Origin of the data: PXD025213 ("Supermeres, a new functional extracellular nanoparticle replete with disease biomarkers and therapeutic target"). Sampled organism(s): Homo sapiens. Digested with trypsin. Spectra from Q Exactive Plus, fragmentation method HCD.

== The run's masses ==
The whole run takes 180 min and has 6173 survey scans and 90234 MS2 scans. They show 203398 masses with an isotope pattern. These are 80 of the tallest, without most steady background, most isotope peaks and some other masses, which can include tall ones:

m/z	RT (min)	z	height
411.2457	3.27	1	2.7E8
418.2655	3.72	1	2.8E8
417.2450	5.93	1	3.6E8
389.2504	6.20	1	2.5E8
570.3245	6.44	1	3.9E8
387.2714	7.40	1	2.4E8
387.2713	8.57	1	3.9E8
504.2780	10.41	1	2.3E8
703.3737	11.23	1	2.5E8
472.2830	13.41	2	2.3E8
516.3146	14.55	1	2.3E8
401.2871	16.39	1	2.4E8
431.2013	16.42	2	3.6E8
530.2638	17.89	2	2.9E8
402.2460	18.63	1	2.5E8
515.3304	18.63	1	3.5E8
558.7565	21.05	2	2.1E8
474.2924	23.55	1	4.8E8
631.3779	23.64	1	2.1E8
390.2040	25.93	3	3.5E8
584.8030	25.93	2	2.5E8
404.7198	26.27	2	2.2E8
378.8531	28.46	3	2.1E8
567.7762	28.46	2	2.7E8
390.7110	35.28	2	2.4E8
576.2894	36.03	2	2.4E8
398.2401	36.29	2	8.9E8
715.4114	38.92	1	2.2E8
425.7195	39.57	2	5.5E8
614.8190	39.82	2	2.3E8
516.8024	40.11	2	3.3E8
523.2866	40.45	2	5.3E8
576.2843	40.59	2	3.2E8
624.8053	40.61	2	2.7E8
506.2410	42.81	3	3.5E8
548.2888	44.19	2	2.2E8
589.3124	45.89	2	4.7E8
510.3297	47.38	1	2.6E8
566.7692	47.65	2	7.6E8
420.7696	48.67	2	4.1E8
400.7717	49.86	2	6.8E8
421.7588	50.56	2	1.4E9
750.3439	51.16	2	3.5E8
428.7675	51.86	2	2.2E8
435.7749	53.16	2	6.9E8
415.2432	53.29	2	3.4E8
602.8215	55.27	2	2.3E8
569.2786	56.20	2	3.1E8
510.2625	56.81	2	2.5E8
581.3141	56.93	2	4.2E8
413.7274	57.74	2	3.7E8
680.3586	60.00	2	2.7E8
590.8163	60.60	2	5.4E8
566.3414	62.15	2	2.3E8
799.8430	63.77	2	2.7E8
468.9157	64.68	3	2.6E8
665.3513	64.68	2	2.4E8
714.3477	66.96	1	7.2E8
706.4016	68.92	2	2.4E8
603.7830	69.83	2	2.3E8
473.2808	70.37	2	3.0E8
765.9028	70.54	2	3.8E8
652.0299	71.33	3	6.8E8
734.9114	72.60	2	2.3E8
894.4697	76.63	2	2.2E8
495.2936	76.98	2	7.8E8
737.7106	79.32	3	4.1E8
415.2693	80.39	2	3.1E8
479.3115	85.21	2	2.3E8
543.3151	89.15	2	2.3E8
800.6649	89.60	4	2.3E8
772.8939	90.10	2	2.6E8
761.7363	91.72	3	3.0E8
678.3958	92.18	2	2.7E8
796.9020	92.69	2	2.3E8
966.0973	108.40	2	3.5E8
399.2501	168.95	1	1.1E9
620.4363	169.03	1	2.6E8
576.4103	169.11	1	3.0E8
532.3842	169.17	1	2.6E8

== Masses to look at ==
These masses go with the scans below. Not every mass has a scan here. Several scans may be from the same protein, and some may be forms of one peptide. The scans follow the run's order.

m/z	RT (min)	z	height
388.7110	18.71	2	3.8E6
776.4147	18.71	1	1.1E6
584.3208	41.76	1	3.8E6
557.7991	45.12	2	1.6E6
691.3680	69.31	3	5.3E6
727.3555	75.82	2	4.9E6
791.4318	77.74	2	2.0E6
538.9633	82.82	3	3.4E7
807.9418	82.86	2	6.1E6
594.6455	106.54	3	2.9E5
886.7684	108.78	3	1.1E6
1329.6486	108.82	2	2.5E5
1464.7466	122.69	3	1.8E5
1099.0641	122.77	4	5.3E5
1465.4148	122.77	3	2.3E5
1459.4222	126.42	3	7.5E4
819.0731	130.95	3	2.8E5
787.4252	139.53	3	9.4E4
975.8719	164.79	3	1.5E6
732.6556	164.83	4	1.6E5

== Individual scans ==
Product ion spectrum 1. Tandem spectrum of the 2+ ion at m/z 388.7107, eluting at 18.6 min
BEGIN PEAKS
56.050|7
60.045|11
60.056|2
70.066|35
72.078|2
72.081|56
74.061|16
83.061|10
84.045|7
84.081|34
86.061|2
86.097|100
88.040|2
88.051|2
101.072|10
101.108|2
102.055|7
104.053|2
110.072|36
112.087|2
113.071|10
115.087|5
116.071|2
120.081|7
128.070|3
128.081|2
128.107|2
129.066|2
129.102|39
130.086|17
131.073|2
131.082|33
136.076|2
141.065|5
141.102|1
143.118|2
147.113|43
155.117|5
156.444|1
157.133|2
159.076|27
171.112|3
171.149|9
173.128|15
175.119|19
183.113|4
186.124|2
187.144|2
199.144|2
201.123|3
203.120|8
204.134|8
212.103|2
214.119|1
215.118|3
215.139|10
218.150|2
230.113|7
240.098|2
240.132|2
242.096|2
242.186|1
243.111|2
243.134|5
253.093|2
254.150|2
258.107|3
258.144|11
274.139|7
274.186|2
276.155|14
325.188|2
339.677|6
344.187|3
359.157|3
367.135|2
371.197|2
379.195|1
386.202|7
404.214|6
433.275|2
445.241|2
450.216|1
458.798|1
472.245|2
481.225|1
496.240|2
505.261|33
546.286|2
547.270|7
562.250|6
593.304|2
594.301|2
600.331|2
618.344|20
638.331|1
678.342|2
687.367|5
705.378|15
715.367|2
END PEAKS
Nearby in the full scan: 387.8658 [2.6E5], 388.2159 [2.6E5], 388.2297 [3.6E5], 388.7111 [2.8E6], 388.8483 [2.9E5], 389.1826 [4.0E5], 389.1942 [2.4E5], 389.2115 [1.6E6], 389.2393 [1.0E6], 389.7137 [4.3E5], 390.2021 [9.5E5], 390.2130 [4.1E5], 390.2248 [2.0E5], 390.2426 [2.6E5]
Peaks accounted for: 147.113 is y1; 276.155 is y2; 404.214 is y3; 505.261 is y4; 618.344 is y5; 705.378 is y6; 159.076 is b2; 129.102 is y1-H2O; 130.086 is y1-NH3; 258.144 is y2-H2O; 386.202 is y3-H2O; 600.331 is y5-H2O; 687.367 is y6-H2O; 344.187 is y6-H2O^2+; 141.065 is b2-H2O; 254.150 is b3-H2O; 131.082 is a2; 173.128 is SL-CO internal; 183.113 is SL-H2O internal; 187.144 is LT-CO internal; 201.123 is SL internal; 212.103 is TQ-H2O internal; 215.139 is LT internal; 230.113 is TQ internal; 240.098 is QE-H2O internal; 258.107 is QE internal; 359.157 is TQE internal; 60.045 is imm(S); 74.061 is imm(T); 84.045 is imm(E-H2O); 84.081 is imm(K-NH3); 86.097 is imm(L/I); 101.072 is imm(Q); 101.108 is imm(K); 102.055 is imm(E)
Assignment: ASLTQEK
Certainty: very strong
Protein: NADP-dependent malic enzyme (ME1, P48163)

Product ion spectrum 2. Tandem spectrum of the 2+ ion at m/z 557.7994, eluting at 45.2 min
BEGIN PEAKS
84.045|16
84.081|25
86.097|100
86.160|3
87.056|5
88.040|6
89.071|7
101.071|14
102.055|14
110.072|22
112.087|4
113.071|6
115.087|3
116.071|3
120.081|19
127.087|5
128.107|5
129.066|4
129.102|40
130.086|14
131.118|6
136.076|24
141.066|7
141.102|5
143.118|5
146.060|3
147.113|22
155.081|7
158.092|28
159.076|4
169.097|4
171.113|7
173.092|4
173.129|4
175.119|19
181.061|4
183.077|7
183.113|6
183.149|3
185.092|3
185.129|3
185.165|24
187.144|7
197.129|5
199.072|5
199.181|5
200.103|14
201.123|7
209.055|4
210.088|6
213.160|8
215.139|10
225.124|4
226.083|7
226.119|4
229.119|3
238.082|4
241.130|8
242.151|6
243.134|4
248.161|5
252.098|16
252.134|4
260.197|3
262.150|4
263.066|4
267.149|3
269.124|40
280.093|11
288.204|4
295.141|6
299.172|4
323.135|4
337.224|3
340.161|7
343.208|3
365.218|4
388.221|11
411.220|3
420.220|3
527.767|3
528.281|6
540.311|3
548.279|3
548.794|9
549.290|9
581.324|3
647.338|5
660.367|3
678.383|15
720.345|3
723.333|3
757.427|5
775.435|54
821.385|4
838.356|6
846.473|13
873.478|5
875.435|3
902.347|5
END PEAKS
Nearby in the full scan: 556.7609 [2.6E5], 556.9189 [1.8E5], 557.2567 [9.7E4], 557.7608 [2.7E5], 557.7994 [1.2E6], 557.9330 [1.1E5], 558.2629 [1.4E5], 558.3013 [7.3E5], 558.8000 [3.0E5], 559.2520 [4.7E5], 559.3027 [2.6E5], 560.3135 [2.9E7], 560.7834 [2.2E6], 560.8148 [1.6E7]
Peaks accounted for: 147.113 is y1; 248.161 is y2; 411.220 is y3; 581.324 is y5; 678.383 is y6; 775.435 is y7; 388.221 is y7^2+; 846.473 is y8; 141.066 is b1; 269.124 is b2; 340.161 is b3; 129.102 is y1-H2O; 130.086 is y1-NH3; 660.367 is y6-H2O; 757.427 is y7-H2O; 252.098 is b2-NH3; 323.135 is b3-NH3; 113.071 is a1; 241.130 is a2; 548.794 is prec-H2O^2+; 549.290 is prec-NH3^2+; 127.087 is PG-CO internal; 141.102 is AP-CO internal; 143.118 is GL-CO internal; 155.081 is PG internal; 169.097 is AP internal; 171.113 is GL internal; 200.103 is QA internal; 252.134 is PPG internal; 365.218 is PPGL internal; 528.281 is PPGLY internal; 84.045 is imm(Q-NH3); 84.081 is imm(K-NH3); 86.097 is imm(L/I); 87.056 is imm(N); 101.071 is imm(Q); 136.076 is imm(Y)
Assignment: [+26.0157]-NQAPPGLYTK
Certainty: moderate
Protein: Argininosuccinate synthase (ASS1, P00966), if the peptide is right

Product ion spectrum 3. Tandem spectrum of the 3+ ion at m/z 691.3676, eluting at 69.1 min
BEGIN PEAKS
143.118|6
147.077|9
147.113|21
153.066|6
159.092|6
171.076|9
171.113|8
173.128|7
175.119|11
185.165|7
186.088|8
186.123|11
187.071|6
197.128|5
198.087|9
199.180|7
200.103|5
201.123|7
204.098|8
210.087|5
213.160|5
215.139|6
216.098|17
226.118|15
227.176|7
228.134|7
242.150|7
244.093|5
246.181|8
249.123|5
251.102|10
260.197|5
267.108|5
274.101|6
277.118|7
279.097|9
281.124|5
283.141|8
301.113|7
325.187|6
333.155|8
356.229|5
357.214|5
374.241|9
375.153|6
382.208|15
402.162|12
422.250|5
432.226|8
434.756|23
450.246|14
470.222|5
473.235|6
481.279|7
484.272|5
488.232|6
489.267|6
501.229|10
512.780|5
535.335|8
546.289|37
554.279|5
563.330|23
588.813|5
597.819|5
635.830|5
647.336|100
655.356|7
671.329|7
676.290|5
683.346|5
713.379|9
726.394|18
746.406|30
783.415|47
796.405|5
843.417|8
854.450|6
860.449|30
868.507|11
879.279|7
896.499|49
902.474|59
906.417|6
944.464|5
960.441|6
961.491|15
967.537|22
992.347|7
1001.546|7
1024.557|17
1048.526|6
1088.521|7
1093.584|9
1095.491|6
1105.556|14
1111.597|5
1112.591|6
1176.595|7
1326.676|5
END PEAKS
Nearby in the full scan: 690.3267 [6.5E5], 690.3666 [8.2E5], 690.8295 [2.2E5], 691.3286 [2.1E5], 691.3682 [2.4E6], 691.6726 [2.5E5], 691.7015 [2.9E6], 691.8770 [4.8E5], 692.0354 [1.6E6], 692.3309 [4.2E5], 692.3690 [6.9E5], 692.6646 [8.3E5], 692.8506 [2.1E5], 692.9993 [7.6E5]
Peaks accounted for: 147.113 is y1; 246.181 is y2; 374.241 is y3; 489.267 is y4; 546.289 is y5; 647.336 is y6; 746.406 is y7; 860.449 is y8; 961.491 is y9; 1048.526 is y10; 1105.556 is y11; 1176.595 is y12; 242.150 is b3; 450.246 is b5; 563.330 is b6; 726.394 is b7; 783.415 is b8; 896.499 is b9; 967.537 is b10; 484.272 is b10^2+; 1024.557 is b11; 512.780 is b11^2+; 1111.597 is b12; 1326.676 is b14; 713.379 is b15^2+; 356.229 is y3-H2O; 357.214 is y3-NH3; 843.417 is y8-NH3; 944.464 is y9-NH3; 1088.521 is y11-NH3; 1093.584 is b12-H2O; 597.819 is b13-H2O^2+; 422.250 is a5; 535.335 is a6; 868.507 is a9; 143.118 is GI-CO internal; 171.113 is GI internal; 173.128 is VT-CO internal; 198.087 is TN-H2O internal; 201.123 is VT internal; 216.098 is TN internal; 228.134 is QV internal; 244.093 is DQ internal; 274.101 is TGD internal; 301.113 is GDQ internal; 402.162 is TGDQ internal; 1112.591 is b12 iso1
Assignment: AGIAHLYGIAGSTNVTGDQVK
Certainty: very strong
Protein: Fructose-1,6-bisphosphatase 1 (FBP1, P09467)

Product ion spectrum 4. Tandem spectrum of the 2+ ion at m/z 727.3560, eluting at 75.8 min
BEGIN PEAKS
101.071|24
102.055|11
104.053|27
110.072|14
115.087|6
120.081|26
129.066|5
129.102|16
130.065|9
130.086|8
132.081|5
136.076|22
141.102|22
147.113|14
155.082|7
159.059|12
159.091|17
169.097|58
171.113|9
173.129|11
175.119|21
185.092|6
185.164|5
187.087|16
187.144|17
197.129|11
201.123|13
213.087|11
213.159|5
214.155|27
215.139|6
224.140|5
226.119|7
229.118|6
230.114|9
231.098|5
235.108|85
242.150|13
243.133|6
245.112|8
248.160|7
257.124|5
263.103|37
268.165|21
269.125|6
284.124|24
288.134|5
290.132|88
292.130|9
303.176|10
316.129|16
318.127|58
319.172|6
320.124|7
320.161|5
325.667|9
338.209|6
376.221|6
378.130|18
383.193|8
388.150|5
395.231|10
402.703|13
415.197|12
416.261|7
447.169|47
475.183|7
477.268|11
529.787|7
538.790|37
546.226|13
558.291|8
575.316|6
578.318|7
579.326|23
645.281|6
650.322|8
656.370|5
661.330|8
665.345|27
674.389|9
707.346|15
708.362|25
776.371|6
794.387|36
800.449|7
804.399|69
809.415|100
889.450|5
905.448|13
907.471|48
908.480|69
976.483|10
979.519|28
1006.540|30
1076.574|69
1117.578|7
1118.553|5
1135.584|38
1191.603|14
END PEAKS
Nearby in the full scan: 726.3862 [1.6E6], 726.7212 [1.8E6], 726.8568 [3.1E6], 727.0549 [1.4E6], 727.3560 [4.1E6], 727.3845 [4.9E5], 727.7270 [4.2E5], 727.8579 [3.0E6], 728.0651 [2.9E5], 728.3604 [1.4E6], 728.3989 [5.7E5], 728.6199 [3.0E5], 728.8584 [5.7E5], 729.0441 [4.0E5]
Peaks accounted for: 175.119 is y1; 303.176 is y2; 416.261 is y3; 579.326 is y4; 708.362 is y5; 809.415 is y6; 908.480 is y7; 979.519 is y8; 1076.574 is y9; 538.790 is y9^2+; 1191.603 is y10; 263.103 is b2; 378.130 is b3; 475.183 is b4; 546.226 is b5; 645.281 is b6; 529.787 is y9-H2O^2+; 661.330 is y11-NH3^2+; 235.108 is a2; 268.165 is PAV internal; 284.124 is DPA internal; 383.193 is DPAV internal; 101.071 is imm(Q); 102.055 is imm(E); 120.081 is imm(F); 136.076 is imm(Y)
Assignment: DFDPAVTEYIQR
Certainty: very strong
Protein: Fructose-1,6-bisphosphatase 1 (FBP1, P09467)
Apparently also in the isolation window: QIIGYVIGTQQATPGPAYSGR [z=3] - 242.150 is b2; 319.172 is y3; 575.316 is b5; 650.322 is y6; 674.389 is b6; 707.346 is y7; 804.399 is y8; 905.448 is y9; 976.483 is y10

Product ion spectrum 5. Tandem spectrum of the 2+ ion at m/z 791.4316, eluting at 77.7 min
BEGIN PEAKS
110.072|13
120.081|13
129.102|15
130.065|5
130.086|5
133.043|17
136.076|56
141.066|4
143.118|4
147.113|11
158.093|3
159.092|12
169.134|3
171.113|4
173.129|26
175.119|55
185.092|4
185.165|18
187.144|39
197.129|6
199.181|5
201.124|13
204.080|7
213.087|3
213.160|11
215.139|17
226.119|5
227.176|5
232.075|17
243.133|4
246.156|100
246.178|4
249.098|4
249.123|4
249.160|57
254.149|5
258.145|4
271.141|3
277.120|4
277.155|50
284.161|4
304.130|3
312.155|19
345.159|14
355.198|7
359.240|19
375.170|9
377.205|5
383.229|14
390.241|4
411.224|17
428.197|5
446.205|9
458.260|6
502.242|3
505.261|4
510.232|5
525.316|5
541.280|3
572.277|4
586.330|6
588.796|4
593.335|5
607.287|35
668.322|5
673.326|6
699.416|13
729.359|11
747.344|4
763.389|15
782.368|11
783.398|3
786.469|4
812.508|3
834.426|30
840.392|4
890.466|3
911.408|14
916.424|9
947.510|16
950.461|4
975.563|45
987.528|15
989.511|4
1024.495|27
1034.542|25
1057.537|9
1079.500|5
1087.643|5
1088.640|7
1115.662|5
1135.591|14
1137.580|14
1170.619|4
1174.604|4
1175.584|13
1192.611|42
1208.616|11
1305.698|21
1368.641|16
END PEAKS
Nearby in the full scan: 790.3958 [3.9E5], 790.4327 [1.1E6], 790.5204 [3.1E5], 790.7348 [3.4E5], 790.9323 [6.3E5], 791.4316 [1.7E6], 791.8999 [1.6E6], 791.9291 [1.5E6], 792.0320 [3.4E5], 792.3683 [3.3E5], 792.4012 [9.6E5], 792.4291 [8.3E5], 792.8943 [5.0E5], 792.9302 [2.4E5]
Peaks accounted for: 175.119 is y1; 246.156 is y2; 359.240 is y3; 510.232 is y4; 607.287 is y5; 763.389 is y6; 834.426 is y7; 947.510 is y8; 1034.542 is y9; 1135.591 is y10; 1192.611 is y11; 1305.698 is y12; 277.155 is b2; 390.241 is b3; 975.563 is b9; 158.093 is y1-NH3; 1174.604 is y11-H2O; 1175.584 is y11-NH3; 249.160 is a2; 143.118 is LG-CO internal; 171.113 is LG internal; 173.129 is SL-CO internal; 199.181 is LL-CO internal; 201.124 is SL internal; 227.176 is LL internal; 136.076 is imm(Y)
Assignment: YLLGTSLARPC[+47.9847]IAR
Certainty: strong
Protein: Argininosuccinate synthase (ASS1, P00966)

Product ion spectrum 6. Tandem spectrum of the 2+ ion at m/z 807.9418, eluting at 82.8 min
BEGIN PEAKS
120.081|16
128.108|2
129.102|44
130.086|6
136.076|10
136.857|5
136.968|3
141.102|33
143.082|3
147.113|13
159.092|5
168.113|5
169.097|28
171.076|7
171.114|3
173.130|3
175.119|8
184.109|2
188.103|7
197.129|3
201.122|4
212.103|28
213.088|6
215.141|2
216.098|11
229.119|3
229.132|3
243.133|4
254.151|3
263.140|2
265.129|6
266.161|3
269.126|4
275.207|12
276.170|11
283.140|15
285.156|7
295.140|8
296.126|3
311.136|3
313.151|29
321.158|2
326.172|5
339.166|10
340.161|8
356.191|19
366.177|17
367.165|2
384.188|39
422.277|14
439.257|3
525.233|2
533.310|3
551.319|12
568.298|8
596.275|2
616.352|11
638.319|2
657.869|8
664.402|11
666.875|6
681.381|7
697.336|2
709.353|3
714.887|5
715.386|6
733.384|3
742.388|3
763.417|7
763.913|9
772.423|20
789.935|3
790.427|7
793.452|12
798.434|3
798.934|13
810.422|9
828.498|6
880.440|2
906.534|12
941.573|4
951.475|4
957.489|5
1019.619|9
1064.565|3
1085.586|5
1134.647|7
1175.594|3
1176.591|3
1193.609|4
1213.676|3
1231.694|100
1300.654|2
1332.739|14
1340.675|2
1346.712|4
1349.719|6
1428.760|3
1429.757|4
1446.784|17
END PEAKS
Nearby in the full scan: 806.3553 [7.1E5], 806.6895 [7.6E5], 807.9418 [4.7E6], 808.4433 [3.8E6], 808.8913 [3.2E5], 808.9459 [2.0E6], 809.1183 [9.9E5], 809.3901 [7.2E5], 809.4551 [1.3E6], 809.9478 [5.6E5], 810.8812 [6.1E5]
Peaks accounted for: 147.113 is y1; 275.207 is y2; 422.277 is y3; 551.319 is y4; 664.402 is y5; 793.452 is y6; 906.534 is y7; 1019.619 is y8; 1134.647 is y9; 1231.694 is y10; 616.352 is y10^2+; 1332.739 is y11; 666.875 is y11^2+; 1446.784 is y12; 772.423 is y13^2+; 169.097 is b2; 283.140 is b3; 384.188 is b4; 709.353 is b7; 951.475 is b9; 1064.565 is b10; 1193.609 is b11; 1340.675 is b12; 129.102 is y1-H2O; 130.086 is y1-NH3; 533.310 is y4-H2O; 1213.676 is y10-H2O; 657.869 is y11-H2O^2+; 1429.757 is y12-NH3; 714.887 is y12-H2O^2+; 715.386 is y12-NH3^2+; 763.417 is y13-H2O^2+; 763.913 is y13-NH3^2+; 265.129 is b3-H2O; 366.177 is b4-H2O; 367.165 is b4-NH3; 1175.594 is b11-H2O; 1176.591 is b11-NH3; 141.102 is a2; 356.191 is a4; 798.934 is prec-H2O^2+; 184.109 is PN-CO internal; 188.103 is NT-CO internal; 201.122 is DI-CO internal; 212.103 is PN internal; 213.088 is PD internal; 215.141 is LE-CO internal; 216.098 is NT internal; 229.119 is DI internal; 243.133 is LE internal; 276.170 is FK internal; 295.140 is PNT-H2O internal; 313.151 is PNT internal; 326.172 is PDI internal; 439.257 is PDIL internal; 525.233 is PNTPD internal; 568.298 is PDILE internal; 638.319 is PNTPDI internal; 681.381 is PDILEI internal; 120.081 is imm(F)
Assignment: APNTPDILEIEFKK
Certainty: very strong
Protein: Argininosuccinate synthase (ASS1, P00966)

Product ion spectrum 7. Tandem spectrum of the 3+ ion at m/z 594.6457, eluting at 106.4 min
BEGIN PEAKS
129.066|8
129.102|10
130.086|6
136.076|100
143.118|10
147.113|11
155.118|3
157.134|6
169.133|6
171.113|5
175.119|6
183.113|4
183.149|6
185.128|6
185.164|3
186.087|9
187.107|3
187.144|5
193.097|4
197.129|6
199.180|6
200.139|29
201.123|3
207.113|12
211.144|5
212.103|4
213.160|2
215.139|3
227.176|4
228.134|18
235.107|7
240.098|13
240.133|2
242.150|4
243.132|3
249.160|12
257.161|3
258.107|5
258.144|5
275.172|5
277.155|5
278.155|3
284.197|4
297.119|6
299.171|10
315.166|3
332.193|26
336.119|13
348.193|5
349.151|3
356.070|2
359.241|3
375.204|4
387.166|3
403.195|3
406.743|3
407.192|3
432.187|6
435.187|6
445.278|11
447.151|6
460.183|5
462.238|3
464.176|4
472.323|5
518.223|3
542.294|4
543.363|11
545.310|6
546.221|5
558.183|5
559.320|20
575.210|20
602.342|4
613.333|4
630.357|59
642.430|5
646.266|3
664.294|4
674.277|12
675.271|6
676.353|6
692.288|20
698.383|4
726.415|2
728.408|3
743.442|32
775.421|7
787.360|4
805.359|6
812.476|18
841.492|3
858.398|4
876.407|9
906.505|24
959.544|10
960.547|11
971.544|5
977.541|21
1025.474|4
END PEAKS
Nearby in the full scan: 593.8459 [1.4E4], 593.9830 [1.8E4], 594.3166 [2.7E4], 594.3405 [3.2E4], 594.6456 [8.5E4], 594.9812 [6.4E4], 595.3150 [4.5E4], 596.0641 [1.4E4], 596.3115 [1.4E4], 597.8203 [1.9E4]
Peaks accounted for: 147.113 is y1; 275.172 is y2; 332.193 is y3; 445.278 is y4; 559.320 is y5; 630.357 is y6; 743.442 is y7; 906.505 is y8; 977.541 is y9; 258.107 is b2; 692.288 is b6; 876.407 is b8; 129.102 is y1-H2O; 130.086 is y1-NH3; 257.161 is y2-H2O; 258.144 is y2-NH3; 315.166 is y3-NH3; 542.294 is y5-NH3; 613.333 is y6-NH3; 726.415 is y7-NH3; 240.098 is b2-H2O; 297.119 is b3-H2O; 460.183 is b4-H2O; 575.210 is b5-H2O; 674.277 is b6-H2O; 787.360 is b7-H2O; 858.398 is b8-H2O; 664.294 is a6; 143.118 is IG-CO internal; 157.134 is IA-CO internal; 171.113 is IG internal; 185.128 is IA internal; 185.164 is VI-CO internal; 186.087 is QG internal; 200.139 is NI-CO internal; 207.113 is AY-CO internal; 213.160 is VI internal; 228.134 is NI internal; 235.107 is AY internal; 249.160 is YL-CO internal; 277.155 is YL internal; 284.197 is VIA internal; 299.171 is LAN internal; 336.119 is GYD internal; 348.193 is IAY internal; 349.151 is QGY internal; 435.187 is GYDV internal; 462.238 is YLAN internal; 464.176 is QGYD internal; 136.076 is imm(Y)
Assignment: EQGYDVIAYLANIGQK
Certainty: very strong
Protein: Argininosuccinate synthase (ASS1, P00966)

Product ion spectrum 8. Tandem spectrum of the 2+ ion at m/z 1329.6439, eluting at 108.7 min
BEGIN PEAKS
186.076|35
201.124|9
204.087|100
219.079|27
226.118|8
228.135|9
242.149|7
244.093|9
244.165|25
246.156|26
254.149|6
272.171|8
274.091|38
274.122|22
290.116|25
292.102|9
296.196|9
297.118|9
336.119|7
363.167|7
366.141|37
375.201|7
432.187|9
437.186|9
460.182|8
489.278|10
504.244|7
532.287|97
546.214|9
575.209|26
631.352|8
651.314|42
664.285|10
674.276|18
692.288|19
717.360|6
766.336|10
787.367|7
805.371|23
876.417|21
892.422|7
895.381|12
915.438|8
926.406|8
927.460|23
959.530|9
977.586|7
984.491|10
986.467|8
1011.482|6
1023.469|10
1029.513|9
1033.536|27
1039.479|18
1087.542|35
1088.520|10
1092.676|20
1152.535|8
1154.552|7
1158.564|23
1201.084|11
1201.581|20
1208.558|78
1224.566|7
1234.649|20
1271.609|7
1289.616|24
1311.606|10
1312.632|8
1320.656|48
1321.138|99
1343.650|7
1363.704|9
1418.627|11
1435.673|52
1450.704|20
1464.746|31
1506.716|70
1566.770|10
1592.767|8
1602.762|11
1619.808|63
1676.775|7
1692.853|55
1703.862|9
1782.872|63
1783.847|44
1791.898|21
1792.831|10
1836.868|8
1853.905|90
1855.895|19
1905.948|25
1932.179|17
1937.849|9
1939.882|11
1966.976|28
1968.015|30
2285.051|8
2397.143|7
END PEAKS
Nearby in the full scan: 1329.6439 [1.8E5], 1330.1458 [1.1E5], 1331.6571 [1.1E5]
Against scan 7, this peptide measures about 876.36 Da heavier. Shared peaks include scan 7's b6 and b8. Moved by the same mass: scan 7's y1 to 1023.469 (y8 here), y3 to 1208.558 (y10 here), y5 to 1435.673 (y12 here), y6 to 1506.716 (y13 here), y7 to 1619.808 (y14 here).
Peaks accounted for: 246.156 is y2; 375.201 is y3; 504.244 is y4; 651.314 is y5; 766.336 is y6; 895.381 is y7; 1023.469 is y8; 1208.558 is y10; 1435.673 is y12; 1506.716 is y13; 1619.808 is y14; 1782.872 is y15; 1853.905 is y16; 927.460 is y16^2+; 1966.976 is y17; 1033.536 is y18^2+; 1201.084 is y21^2+; 692.288 is b6; 805.371 is b7; 876.417 is b8; 1039.479 is b9; 1152.535 is b10; 1450.704 is b13; 1418.627 is y12-NH3; 1602.762 is y14-NH3; 1836.868 is y16-NH3; 297.118 is b3-H2O; 460.182 is b4-H2O; 575.209 is b5-H2O; 674.276 is b6-H2O; 787.367 is b7-H2O; 1011.482 is a9; 1320.656 is prec-H2O^2+; 1321.138 is prec-NH3^2+; 228.135 is NI internal; 336.119 is GYD internal; 1201.581 is y21^2+ iso1
Assignment: EQGYDVIAYLANIGQKEDFEEAR
Certainty: very strong
Protein: Argininosuccinate synthase (ASS1, P00966)

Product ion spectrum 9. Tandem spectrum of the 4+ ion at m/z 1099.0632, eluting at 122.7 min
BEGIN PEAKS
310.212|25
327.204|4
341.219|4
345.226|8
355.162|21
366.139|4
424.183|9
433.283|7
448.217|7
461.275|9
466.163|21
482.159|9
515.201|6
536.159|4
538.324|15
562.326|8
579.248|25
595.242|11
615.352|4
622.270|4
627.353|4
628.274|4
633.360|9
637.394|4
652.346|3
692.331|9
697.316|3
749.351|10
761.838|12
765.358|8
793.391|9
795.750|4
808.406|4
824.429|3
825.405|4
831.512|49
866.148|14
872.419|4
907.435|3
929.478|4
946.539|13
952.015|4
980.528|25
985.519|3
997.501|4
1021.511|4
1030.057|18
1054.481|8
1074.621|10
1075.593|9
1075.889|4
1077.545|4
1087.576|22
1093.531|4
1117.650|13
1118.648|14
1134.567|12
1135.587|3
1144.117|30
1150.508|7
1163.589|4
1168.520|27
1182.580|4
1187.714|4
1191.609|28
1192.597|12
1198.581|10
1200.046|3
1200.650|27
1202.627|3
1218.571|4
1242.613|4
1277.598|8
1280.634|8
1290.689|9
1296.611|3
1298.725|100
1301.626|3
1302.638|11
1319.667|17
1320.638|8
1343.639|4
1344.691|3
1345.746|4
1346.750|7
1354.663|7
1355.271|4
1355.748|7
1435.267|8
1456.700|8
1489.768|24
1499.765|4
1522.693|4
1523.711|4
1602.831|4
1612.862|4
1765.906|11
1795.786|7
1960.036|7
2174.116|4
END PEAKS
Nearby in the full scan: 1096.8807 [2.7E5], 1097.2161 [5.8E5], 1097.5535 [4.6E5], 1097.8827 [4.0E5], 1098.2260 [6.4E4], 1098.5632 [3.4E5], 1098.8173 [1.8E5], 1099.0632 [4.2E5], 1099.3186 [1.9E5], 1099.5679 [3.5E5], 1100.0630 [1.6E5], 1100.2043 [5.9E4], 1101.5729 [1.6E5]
Peaks accounted for: 345.226 is y3; 831.512 is y7; 946.539 is y8; 1074.621 is y9; 1187.714 is y10; 952.015 is y16^2+; 1960.036 is y17; 980.528 is y17^2+; 1030.057 is y18^2+; 2174.116 is y19; 1087.576 is y19^2+; 1144.117 is y20^2+; 1200.650 is y21^2+; 1298.725 is y23^2+; 866.148 is y23^3+; 1355.271 is y24^2+; 1435.267 is y25^2+; 461.275 is b4; 562.326 is b5; 633.360 is b6; 793.391 is b7; 907.435 is b9; 1054.481 is b10; 1168.520 is b11; 1522.693 is b14; 1795.786 is b16; 1135.587 is y20-NH3^2+; 1346.750 is y24-NH3^2+; 615.352 is b6-H2O; 1150.508 is b11-H2O; 433.283 is a4; 310.212 is LPV internal; 355.162 is PQE internal; 538.324 is PVILD internal; 628.274 is PQEC[+57.0215]L internal; 637.394 is PVILDV internal
Assignment: LALYTAC[+57.0215]GGM[+15.9949]NPQEC[+57.0215]LPVILDVGTENEELLKDPLYIGLR selected as M+2
Certainty: very strong
Protein: NADP-dependent malic enzyme (ME1, P48163)

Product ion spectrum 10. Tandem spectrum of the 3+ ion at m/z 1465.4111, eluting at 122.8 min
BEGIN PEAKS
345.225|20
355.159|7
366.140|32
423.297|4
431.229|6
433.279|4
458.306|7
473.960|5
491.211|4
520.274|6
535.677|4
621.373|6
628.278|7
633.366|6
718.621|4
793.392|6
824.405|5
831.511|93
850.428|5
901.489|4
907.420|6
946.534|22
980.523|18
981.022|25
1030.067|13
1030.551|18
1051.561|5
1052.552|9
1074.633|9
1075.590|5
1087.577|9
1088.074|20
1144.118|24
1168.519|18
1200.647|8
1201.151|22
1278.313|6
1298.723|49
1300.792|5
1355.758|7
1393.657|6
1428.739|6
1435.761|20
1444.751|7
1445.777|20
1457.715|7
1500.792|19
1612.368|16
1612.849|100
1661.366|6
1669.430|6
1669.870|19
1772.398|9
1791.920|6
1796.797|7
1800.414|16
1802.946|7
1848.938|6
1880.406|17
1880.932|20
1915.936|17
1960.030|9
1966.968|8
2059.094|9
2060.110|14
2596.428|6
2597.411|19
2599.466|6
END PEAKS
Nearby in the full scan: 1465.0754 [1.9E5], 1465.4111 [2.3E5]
Peaks accounted for: 345.225 is y3; 458.306 is y4; 621.373 is y5; 831.511 is y7; 946.534 is y8; 1074.633 is y9; 1300.792 is y11; 901.489 is y15^2+; 1960.030 is y17; 980.523 is y17^2+; 2059.094 is y18; 1030.067 is y18^2+; 1087.577 is y19^2+; 1144.118 is y20^2+; 1200.647 is y21^2+; 2596.428 is y23; 1298.723 is y23^2+; 1612.849 is y28^2+; 1669.870 is y29^2+; 1800.414 is y32^2+; 1880.406 is y33^2+; 1915.936 is y34^2+; 633.366 is b6; 793.392 is b7; 850.428 is b8; 907.420 is b9; 1168.519 is b11; 1796.797 is b16; 1661.366 is y29-NH3^2+; 1791.920 is y32-NH3^2+; 423.297 is LPVI internal; 981.022 is y17^2+ iso1; 1088.074 is y19^2+ iso1; 1201.151 is y21^2+ iso1; 2060.110 is y18 iso1; 2597.411 is y23 iso1
Assignment: LALYTAC[+57.0215]GGM[+15.9949]NPQ[+0.9840]EC[+57.0215]LPVILDVGTENEELLKDPLYIGLR selected as M+2
Certainty: moderate
Alternative assignments: LALYTAC[+57.0215]GGM[+15.9949]NPQEC[+57.0215]LPVILDVGTEN[+0.9840]EELLKDPLYIGLR selected as M+2 [very weak]
Protein: NADP-dependent malic enzyme (ME1, P48163)

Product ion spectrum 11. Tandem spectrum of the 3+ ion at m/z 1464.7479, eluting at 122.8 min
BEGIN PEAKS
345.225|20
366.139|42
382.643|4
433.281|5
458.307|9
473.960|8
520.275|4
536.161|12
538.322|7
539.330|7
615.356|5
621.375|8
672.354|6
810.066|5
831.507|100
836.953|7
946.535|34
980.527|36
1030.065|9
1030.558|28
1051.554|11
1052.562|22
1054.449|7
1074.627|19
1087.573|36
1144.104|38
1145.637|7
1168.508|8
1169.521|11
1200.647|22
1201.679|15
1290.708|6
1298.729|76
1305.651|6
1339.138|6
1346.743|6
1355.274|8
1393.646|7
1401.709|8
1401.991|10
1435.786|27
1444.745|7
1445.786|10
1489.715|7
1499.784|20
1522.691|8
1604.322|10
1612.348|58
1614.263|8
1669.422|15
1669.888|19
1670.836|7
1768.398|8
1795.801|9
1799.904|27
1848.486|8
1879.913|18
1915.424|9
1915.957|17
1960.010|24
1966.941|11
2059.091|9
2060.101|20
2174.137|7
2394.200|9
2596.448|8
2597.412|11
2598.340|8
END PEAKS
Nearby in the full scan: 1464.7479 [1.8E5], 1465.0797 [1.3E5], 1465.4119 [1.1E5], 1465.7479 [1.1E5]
Peaks accounted for: 345.225 is y3; 458.307 is y4; 621.375 is y5; 831.507 is y7; 946.535 is y8; 1074.627 is y9; 836.953 is y14^2+; 1960.010 is y17; 980.527 is y17^2+; 2059.091 is y18; 1030.065 is y18^2+; 2174.137 is y19; 1087.573 is y19^2+; 1144.104 is y20^2+; 1200.647 is y21^2+; 2596.448 is y23; 1298.729 is y23^2+; 1355.274 is y24^2+; 1499.784 is y26^2+; 1612.348 is y28^2+; 1799.904 is y32^2+; 1879.913 is y33^2+; 1915.424 is y34^2+; 1054.449 is b10; 1168.508 is b11; 1393.646 is b13; 1522.691 is b14; 1795.801 is b16; 1346.743 is y24-NH3^2+; 615.356 is b6-H2O; 538.322 is PVILD internal; 539.330 is PVILD internal iso1; 1030.558 is y18^2+ iso1; 1169.521 is b11 iso1; 2060.101 is y18 iso1
Assignment: LALYTAC[+57.0215]GGM[+15.9949]NPQEC[+57.0215]LPVILDVGTENEELLKDPLYIGLR selected as M+1
Certainty: very strong
Protein: NADP-dependent malic enzyme (ME1, P48163)

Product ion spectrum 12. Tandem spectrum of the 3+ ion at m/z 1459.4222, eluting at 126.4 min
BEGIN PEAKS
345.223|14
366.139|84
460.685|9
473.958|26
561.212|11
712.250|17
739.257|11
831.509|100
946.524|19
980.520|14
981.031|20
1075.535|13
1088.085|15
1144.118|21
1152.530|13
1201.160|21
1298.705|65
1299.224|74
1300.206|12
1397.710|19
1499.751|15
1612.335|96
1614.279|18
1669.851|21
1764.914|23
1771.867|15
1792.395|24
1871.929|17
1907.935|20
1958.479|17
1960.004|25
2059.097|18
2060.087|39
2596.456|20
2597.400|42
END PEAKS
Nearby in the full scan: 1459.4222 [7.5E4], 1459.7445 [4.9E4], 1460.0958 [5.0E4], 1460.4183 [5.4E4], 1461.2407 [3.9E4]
Peaks accounted for: 345.223 is y3; 831.509 is y7; 946.524 is y8; 1960.004 is y17; 980.520 is y17^2+; 2059.097 is y18; 1144.118 is y20^2+; 2596.456 is y23; 1298.705 is y23^2+; 1612.335 is y28^2+; 1669.851 is y29^2+; 1792.395 is y32^2+; 1907.935 is y34^2+; 1958.479 is y35^2+; 2060.087 is y18 iso1
Assignment: LALYTAC[+57.0215]GGMN[+0.9840]PQEC[+57.0215]LPVILDVGTENEELLKDPLYIGLR
Certainty: moderate
Alternative assignments: LALYTAC[+57.0215]GGMNPQEC[+57.0215]LPVILDVGTENEELLKDPLYIGLR selected as M+1 [very weak]
The extra dalton could be deamidation or an isotope peak.
Protein: NADP-dependent malic enzyme (ME1, P48163)

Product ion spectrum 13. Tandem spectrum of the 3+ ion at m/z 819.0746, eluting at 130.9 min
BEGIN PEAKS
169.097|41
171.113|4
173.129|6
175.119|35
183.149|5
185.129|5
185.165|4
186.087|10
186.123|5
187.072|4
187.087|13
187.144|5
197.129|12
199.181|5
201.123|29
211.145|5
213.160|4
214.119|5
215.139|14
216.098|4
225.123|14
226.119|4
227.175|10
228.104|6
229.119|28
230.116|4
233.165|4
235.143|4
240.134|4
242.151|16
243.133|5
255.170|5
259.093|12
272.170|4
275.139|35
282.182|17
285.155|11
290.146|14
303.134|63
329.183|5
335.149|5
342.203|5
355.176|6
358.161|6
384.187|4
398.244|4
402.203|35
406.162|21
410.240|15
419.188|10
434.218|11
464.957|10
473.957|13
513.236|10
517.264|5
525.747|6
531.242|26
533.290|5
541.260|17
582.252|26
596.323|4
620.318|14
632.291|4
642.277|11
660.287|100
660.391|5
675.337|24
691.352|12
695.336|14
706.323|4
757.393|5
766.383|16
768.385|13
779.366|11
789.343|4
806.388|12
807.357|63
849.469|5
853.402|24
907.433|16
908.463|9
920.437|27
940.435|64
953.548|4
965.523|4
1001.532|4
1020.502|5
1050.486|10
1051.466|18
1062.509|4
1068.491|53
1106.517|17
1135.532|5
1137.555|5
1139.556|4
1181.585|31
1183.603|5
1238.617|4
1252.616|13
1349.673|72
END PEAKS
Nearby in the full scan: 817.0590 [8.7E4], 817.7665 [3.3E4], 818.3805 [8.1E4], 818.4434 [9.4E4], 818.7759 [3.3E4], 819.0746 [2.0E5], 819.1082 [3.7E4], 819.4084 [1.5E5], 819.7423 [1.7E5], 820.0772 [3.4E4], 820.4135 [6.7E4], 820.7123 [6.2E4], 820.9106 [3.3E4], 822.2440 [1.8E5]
Peaks accounted for: 175.119 is y1; 290.146 is y2; 419.188 is y3; 582.252 is y4; 695.336 is y5; 853.402 is y7; 940.435 is y8; 1068.491 is y9; 1181.585 is y10; 1252.616 is y11; 1349.673 is y12; 675.337 is y12^2+; 768.385 is y13^2+; 303.134 is b2; 402.203 is b3; 531.242 is b4; 660.287 is b5; 807.357 is b6; 920.437 is b7; 1106.517 is b8; 1050.486 is y9-H2O; 1051.466 is y9-NH3; 525.747 is y9-H2O^2+; 384.187 is b3-H2O; 513.236 is b4-H2O; 642.277 is b5-H2O; 789.343 is b6-H2O; 275.139 is a2; 632.291 is a5; 779.366 is a6; 169.097 is PA internal; 185.129 is AI internal; 201.123 is VE-CO internal; 216.098 is QS internal; 229.119 is VE internal; 242.151 is IQ internal; 259.093 is EE internal; 282.182 is PAI internal; 329.183 is IQS internal; 355.176 is WPA internal; 358.161 is VEE internal; 406.162 is EEF internal; 410.240 is PAIQ internal
Assignment: [+26.0157]-EFVEEFIWPAIQSSALYEDR
Certainty: strong
Protein: Argininosuccinate synthase (ASS1, P00966)

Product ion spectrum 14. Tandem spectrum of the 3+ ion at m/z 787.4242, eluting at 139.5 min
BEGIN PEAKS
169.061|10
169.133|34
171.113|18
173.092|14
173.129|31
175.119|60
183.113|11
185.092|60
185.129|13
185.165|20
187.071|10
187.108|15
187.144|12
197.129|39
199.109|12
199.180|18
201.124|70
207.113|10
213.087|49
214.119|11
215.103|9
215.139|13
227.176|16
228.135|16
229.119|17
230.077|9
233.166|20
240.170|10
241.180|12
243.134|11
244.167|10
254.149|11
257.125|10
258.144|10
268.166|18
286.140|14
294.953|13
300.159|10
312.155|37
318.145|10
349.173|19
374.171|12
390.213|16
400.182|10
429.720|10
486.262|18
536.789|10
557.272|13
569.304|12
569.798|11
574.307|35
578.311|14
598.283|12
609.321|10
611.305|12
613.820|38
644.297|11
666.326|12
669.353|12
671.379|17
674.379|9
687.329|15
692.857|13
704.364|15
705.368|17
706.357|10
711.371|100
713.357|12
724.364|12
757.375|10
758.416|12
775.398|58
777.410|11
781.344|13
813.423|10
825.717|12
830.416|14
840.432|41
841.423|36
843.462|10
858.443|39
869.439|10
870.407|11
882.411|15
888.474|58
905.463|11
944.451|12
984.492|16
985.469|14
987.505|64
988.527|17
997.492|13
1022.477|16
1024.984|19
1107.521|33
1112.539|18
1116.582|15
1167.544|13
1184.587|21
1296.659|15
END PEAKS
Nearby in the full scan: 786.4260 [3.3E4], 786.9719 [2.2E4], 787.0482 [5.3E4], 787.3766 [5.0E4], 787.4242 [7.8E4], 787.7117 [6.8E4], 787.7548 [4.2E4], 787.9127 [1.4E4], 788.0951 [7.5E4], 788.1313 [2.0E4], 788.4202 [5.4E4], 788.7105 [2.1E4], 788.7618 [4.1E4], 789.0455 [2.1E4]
Peaks accounted for: 349.173 is y3; 704.364 is y6; 775.398 is y7; 888.474 is y8; 1116.582 is y10; 268.166 is b2; 598.283 is b5; 711.371 is b6; 858.443 is b7; 687.329 is y6-NH3; 757.375 is y7-H2O; 987.505 is y18-H2O^2+; 840.432 is b7-H2O; 841.423 is b7-NH3; 240.170 is a2; 300.159 is AEV internal
Assignment: [+26.0157]-QITDNIFLTTAEVIAQQVSDK
Certainty: weak
Protein: NADP-dependent malic enzyme (ME1, P48163), if the peptide is right

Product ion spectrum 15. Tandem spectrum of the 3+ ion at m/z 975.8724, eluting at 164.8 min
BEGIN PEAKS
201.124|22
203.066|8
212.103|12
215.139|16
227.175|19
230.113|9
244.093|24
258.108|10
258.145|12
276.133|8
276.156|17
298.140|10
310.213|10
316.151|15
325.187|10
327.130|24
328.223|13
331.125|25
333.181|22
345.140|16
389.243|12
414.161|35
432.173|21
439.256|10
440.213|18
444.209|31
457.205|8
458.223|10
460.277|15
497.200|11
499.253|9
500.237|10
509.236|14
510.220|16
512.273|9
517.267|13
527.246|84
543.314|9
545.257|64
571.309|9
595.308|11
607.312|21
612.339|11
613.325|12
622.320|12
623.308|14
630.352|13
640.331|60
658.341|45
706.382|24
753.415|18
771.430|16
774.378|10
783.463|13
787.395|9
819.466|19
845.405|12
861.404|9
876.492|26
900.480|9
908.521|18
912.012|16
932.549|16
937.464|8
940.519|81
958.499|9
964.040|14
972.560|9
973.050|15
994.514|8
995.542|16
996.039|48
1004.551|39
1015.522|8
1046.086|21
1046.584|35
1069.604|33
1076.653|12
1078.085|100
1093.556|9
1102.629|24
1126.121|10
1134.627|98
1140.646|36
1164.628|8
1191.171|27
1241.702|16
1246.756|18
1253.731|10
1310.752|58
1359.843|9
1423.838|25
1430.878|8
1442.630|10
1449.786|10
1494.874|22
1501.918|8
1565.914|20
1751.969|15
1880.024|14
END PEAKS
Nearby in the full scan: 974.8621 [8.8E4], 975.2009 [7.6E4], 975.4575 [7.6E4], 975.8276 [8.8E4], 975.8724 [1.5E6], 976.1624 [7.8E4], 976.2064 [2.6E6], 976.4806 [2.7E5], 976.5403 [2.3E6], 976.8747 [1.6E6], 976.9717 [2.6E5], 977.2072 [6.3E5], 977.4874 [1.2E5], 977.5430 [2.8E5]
Peaks accounted for: 276.156 is y2; 389.243 is y3; 460.277 is y4; 607.312 is y5; 706.382 is y6; 819.466 is y7; 932.549 is y8; 1069.604 is y9; 1140.646 is y10; 1253.731 is y11; 1310.752 is y12; 1423.838 is y13; 1494.874 is y14; 1565.914 is y15; 783.463 is y15^2+; 1751.969 is y17; 876.492 is y17^2+; 912.012 is y18^2+; 1880.024 is y19; 940.519 is y19^2+; 1004.551 is y20^2+; 1078.085 is y21^2+; 1134.627 is y22^2+; 1191.171 is y23^2+; 1241.702 is y24^2+; 201.124 is b2; 316.151 is b3; 444.209 is b4; 545.257 is b5; 658.341 is b6; 771.430 is b7; 258.145 is y2-H2O; 543.314 is y5-CH4SO; 1076.653 is y10-CH4SO; 1246.756 is y12-CH4SO; 1359.843 is y13-CH4SO; 1430.878 is y14-CH4SO; 1501.918 is y15-CH4SO; 908.521 is y19-CH4SO^2+; 995.542 is y20-H2O^2+; 996.039 is y20-NH3^2+; 1046.086 is y21-CH4SO^2+; 1102.629 is y22-CH4SO^2+; 1126.121 is y22-NH3^2+; 298.140 is b3-H2O; 527.246 is b5-H2O; 640.331 is b6-H2O; 753.415 is b7-H2O; 900.480 is b8-H2O; 517.267 is a5; 203.066 is SD internal; 212.103 is QT-H2O internal; 215.139 is TI internal; 227.175 is IL internal; 230.113 is QT internal; 244.093 is DQ internal; 258.108 is AGE internal; 276.133 is FQ internal; 310.213 is TIL-H2O internal; 327.130 is DQT-H2O internal; 328.223 is TIL internal; 331.125 is SDQ internal; 345.140 is DQT internal; 432.173 is SDQT internal; 458.223 is DQTI internal; 1046.584 is y21-CH4SO^2+ iso1
Assignment: LSDQTILFQGAGEAALGIAHLIVM[+15.9949]ALEK
Certainty: very strong
Protein: NADP-dependent malic enzyme (ME1, P48163)

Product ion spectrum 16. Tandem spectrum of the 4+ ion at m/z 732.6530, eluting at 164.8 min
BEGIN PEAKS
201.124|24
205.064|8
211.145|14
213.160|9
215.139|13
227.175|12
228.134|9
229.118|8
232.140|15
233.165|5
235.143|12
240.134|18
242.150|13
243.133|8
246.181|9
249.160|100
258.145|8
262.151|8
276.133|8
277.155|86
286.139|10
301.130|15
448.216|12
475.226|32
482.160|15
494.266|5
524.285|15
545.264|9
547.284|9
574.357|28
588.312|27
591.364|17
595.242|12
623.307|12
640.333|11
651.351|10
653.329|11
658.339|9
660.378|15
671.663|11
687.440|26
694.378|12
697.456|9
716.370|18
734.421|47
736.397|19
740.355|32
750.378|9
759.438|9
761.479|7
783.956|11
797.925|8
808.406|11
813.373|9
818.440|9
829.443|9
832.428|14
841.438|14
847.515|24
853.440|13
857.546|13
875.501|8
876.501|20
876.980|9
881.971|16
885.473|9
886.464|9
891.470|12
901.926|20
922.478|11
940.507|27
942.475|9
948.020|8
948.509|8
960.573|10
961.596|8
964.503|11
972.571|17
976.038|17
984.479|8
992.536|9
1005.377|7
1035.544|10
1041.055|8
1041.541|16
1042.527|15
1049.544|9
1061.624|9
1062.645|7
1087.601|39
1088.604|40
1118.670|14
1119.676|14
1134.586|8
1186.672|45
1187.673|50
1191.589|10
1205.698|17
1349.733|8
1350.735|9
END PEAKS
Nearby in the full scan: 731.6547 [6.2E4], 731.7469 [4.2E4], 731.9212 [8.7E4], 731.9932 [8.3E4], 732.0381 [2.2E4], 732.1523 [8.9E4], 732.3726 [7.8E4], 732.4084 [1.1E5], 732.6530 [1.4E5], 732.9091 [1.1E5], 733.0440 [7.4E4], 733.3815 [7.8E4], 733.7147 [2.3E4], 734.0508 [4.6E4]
Peaks accounted for: -
Assignment: no reliable match

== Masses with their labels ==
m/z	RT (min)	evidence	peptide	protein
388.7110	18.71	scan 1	ASLTQEK	ME1
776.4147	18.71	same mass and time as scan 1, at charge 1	ASLTQEK	ME1
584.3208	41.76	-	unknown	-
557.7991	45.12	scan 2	[+26.0157]-NQAPPGLYTK (uncertain)	ASS1, if the peptide is right
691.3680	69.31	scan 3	AGIAHLYGIAGSTNVTGDQVK	FBP1
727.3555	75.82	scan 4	DFDPAVTEYIQR	FBP1
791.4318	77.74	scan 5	YLLGTSLARPC[+47.9847]IAR	ASS1
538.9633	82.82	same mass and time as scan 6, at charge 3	APNTPDILEIEFKK	ASS1
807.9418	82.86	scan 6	APNTPDILEIEFKK	ASS1
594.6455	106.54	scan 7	EQGYDVIAYLANIGQK	ASS1
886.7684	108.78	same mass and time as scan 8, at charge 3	EQGYDVIAYLANIGQKEDFEEAR	ASS1
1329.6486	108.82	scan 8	EQGYDVIAYLANIGQKEDFEEAR	ASS1
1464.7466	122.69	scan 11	LALYTAC[+57.0215]GGM[+15.9949]NPQEC[+57.0215]LPVILDVGTENEELLKDPLYIGLR selected as M+1	ME1
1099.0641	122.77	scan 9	LALYTAC[+57.0215]GGM[+15.9949]NPQEC[+57.0215]LPVILDVGTENEELLKDPLYIGLR selected as M+2	ME1
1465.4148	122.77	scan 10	LALYTAC[+57.0215]GGM[+15.9949]NPQ[+0.9840]EC[+57.0215]LPVILDVGTENEELLKDPLYIGLR selected as M+2 (uncertain)	ME1
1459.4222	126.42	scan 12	LALYTAC[+57.0215]GGMN[+0.9840]PQEC[+57.0215]LPVILDVGTENEELLKDPLYIGLR (uncertain)	ME1
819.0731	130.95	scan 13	[+26.0157]-EFVEEFIWPAIQSSALYEDR	ASS1
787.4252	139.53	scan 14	[+26.0157]-QITDNIFLTTAEVIAQQVSDK (only a guess)	ME1, if the peptide is right
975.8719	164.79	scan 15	LSDQTILFQGAGEAALGIAHLIVM[+15.9949]ALEK	ME1
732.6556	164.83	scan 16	unknown	-

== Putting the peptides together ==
- Scans 1, 9, 10, 11, 12 and 15: 3 peptides of NADP-dependent malic enzyme (ME1, P48163). These scans cover residues 174-212, 292-319 and 345-351 of its 572 residues. Scan 14 may belong here too.
- Scans 3 and 4: 2 peptides of Fructose-1,6-bisphosphatase 1 (FBP1, P09467). These scans cover residues 52-72 and 219-230 of its 338 residues.
- Scans 5, 6, 7, 8 and 13: 5 peptides of Argininosuccinate synthase (ASS1, P00966). These scans cover residues 26-48, 67-100 and 216-229 of its 412 residues. Scan 2 may belong here too.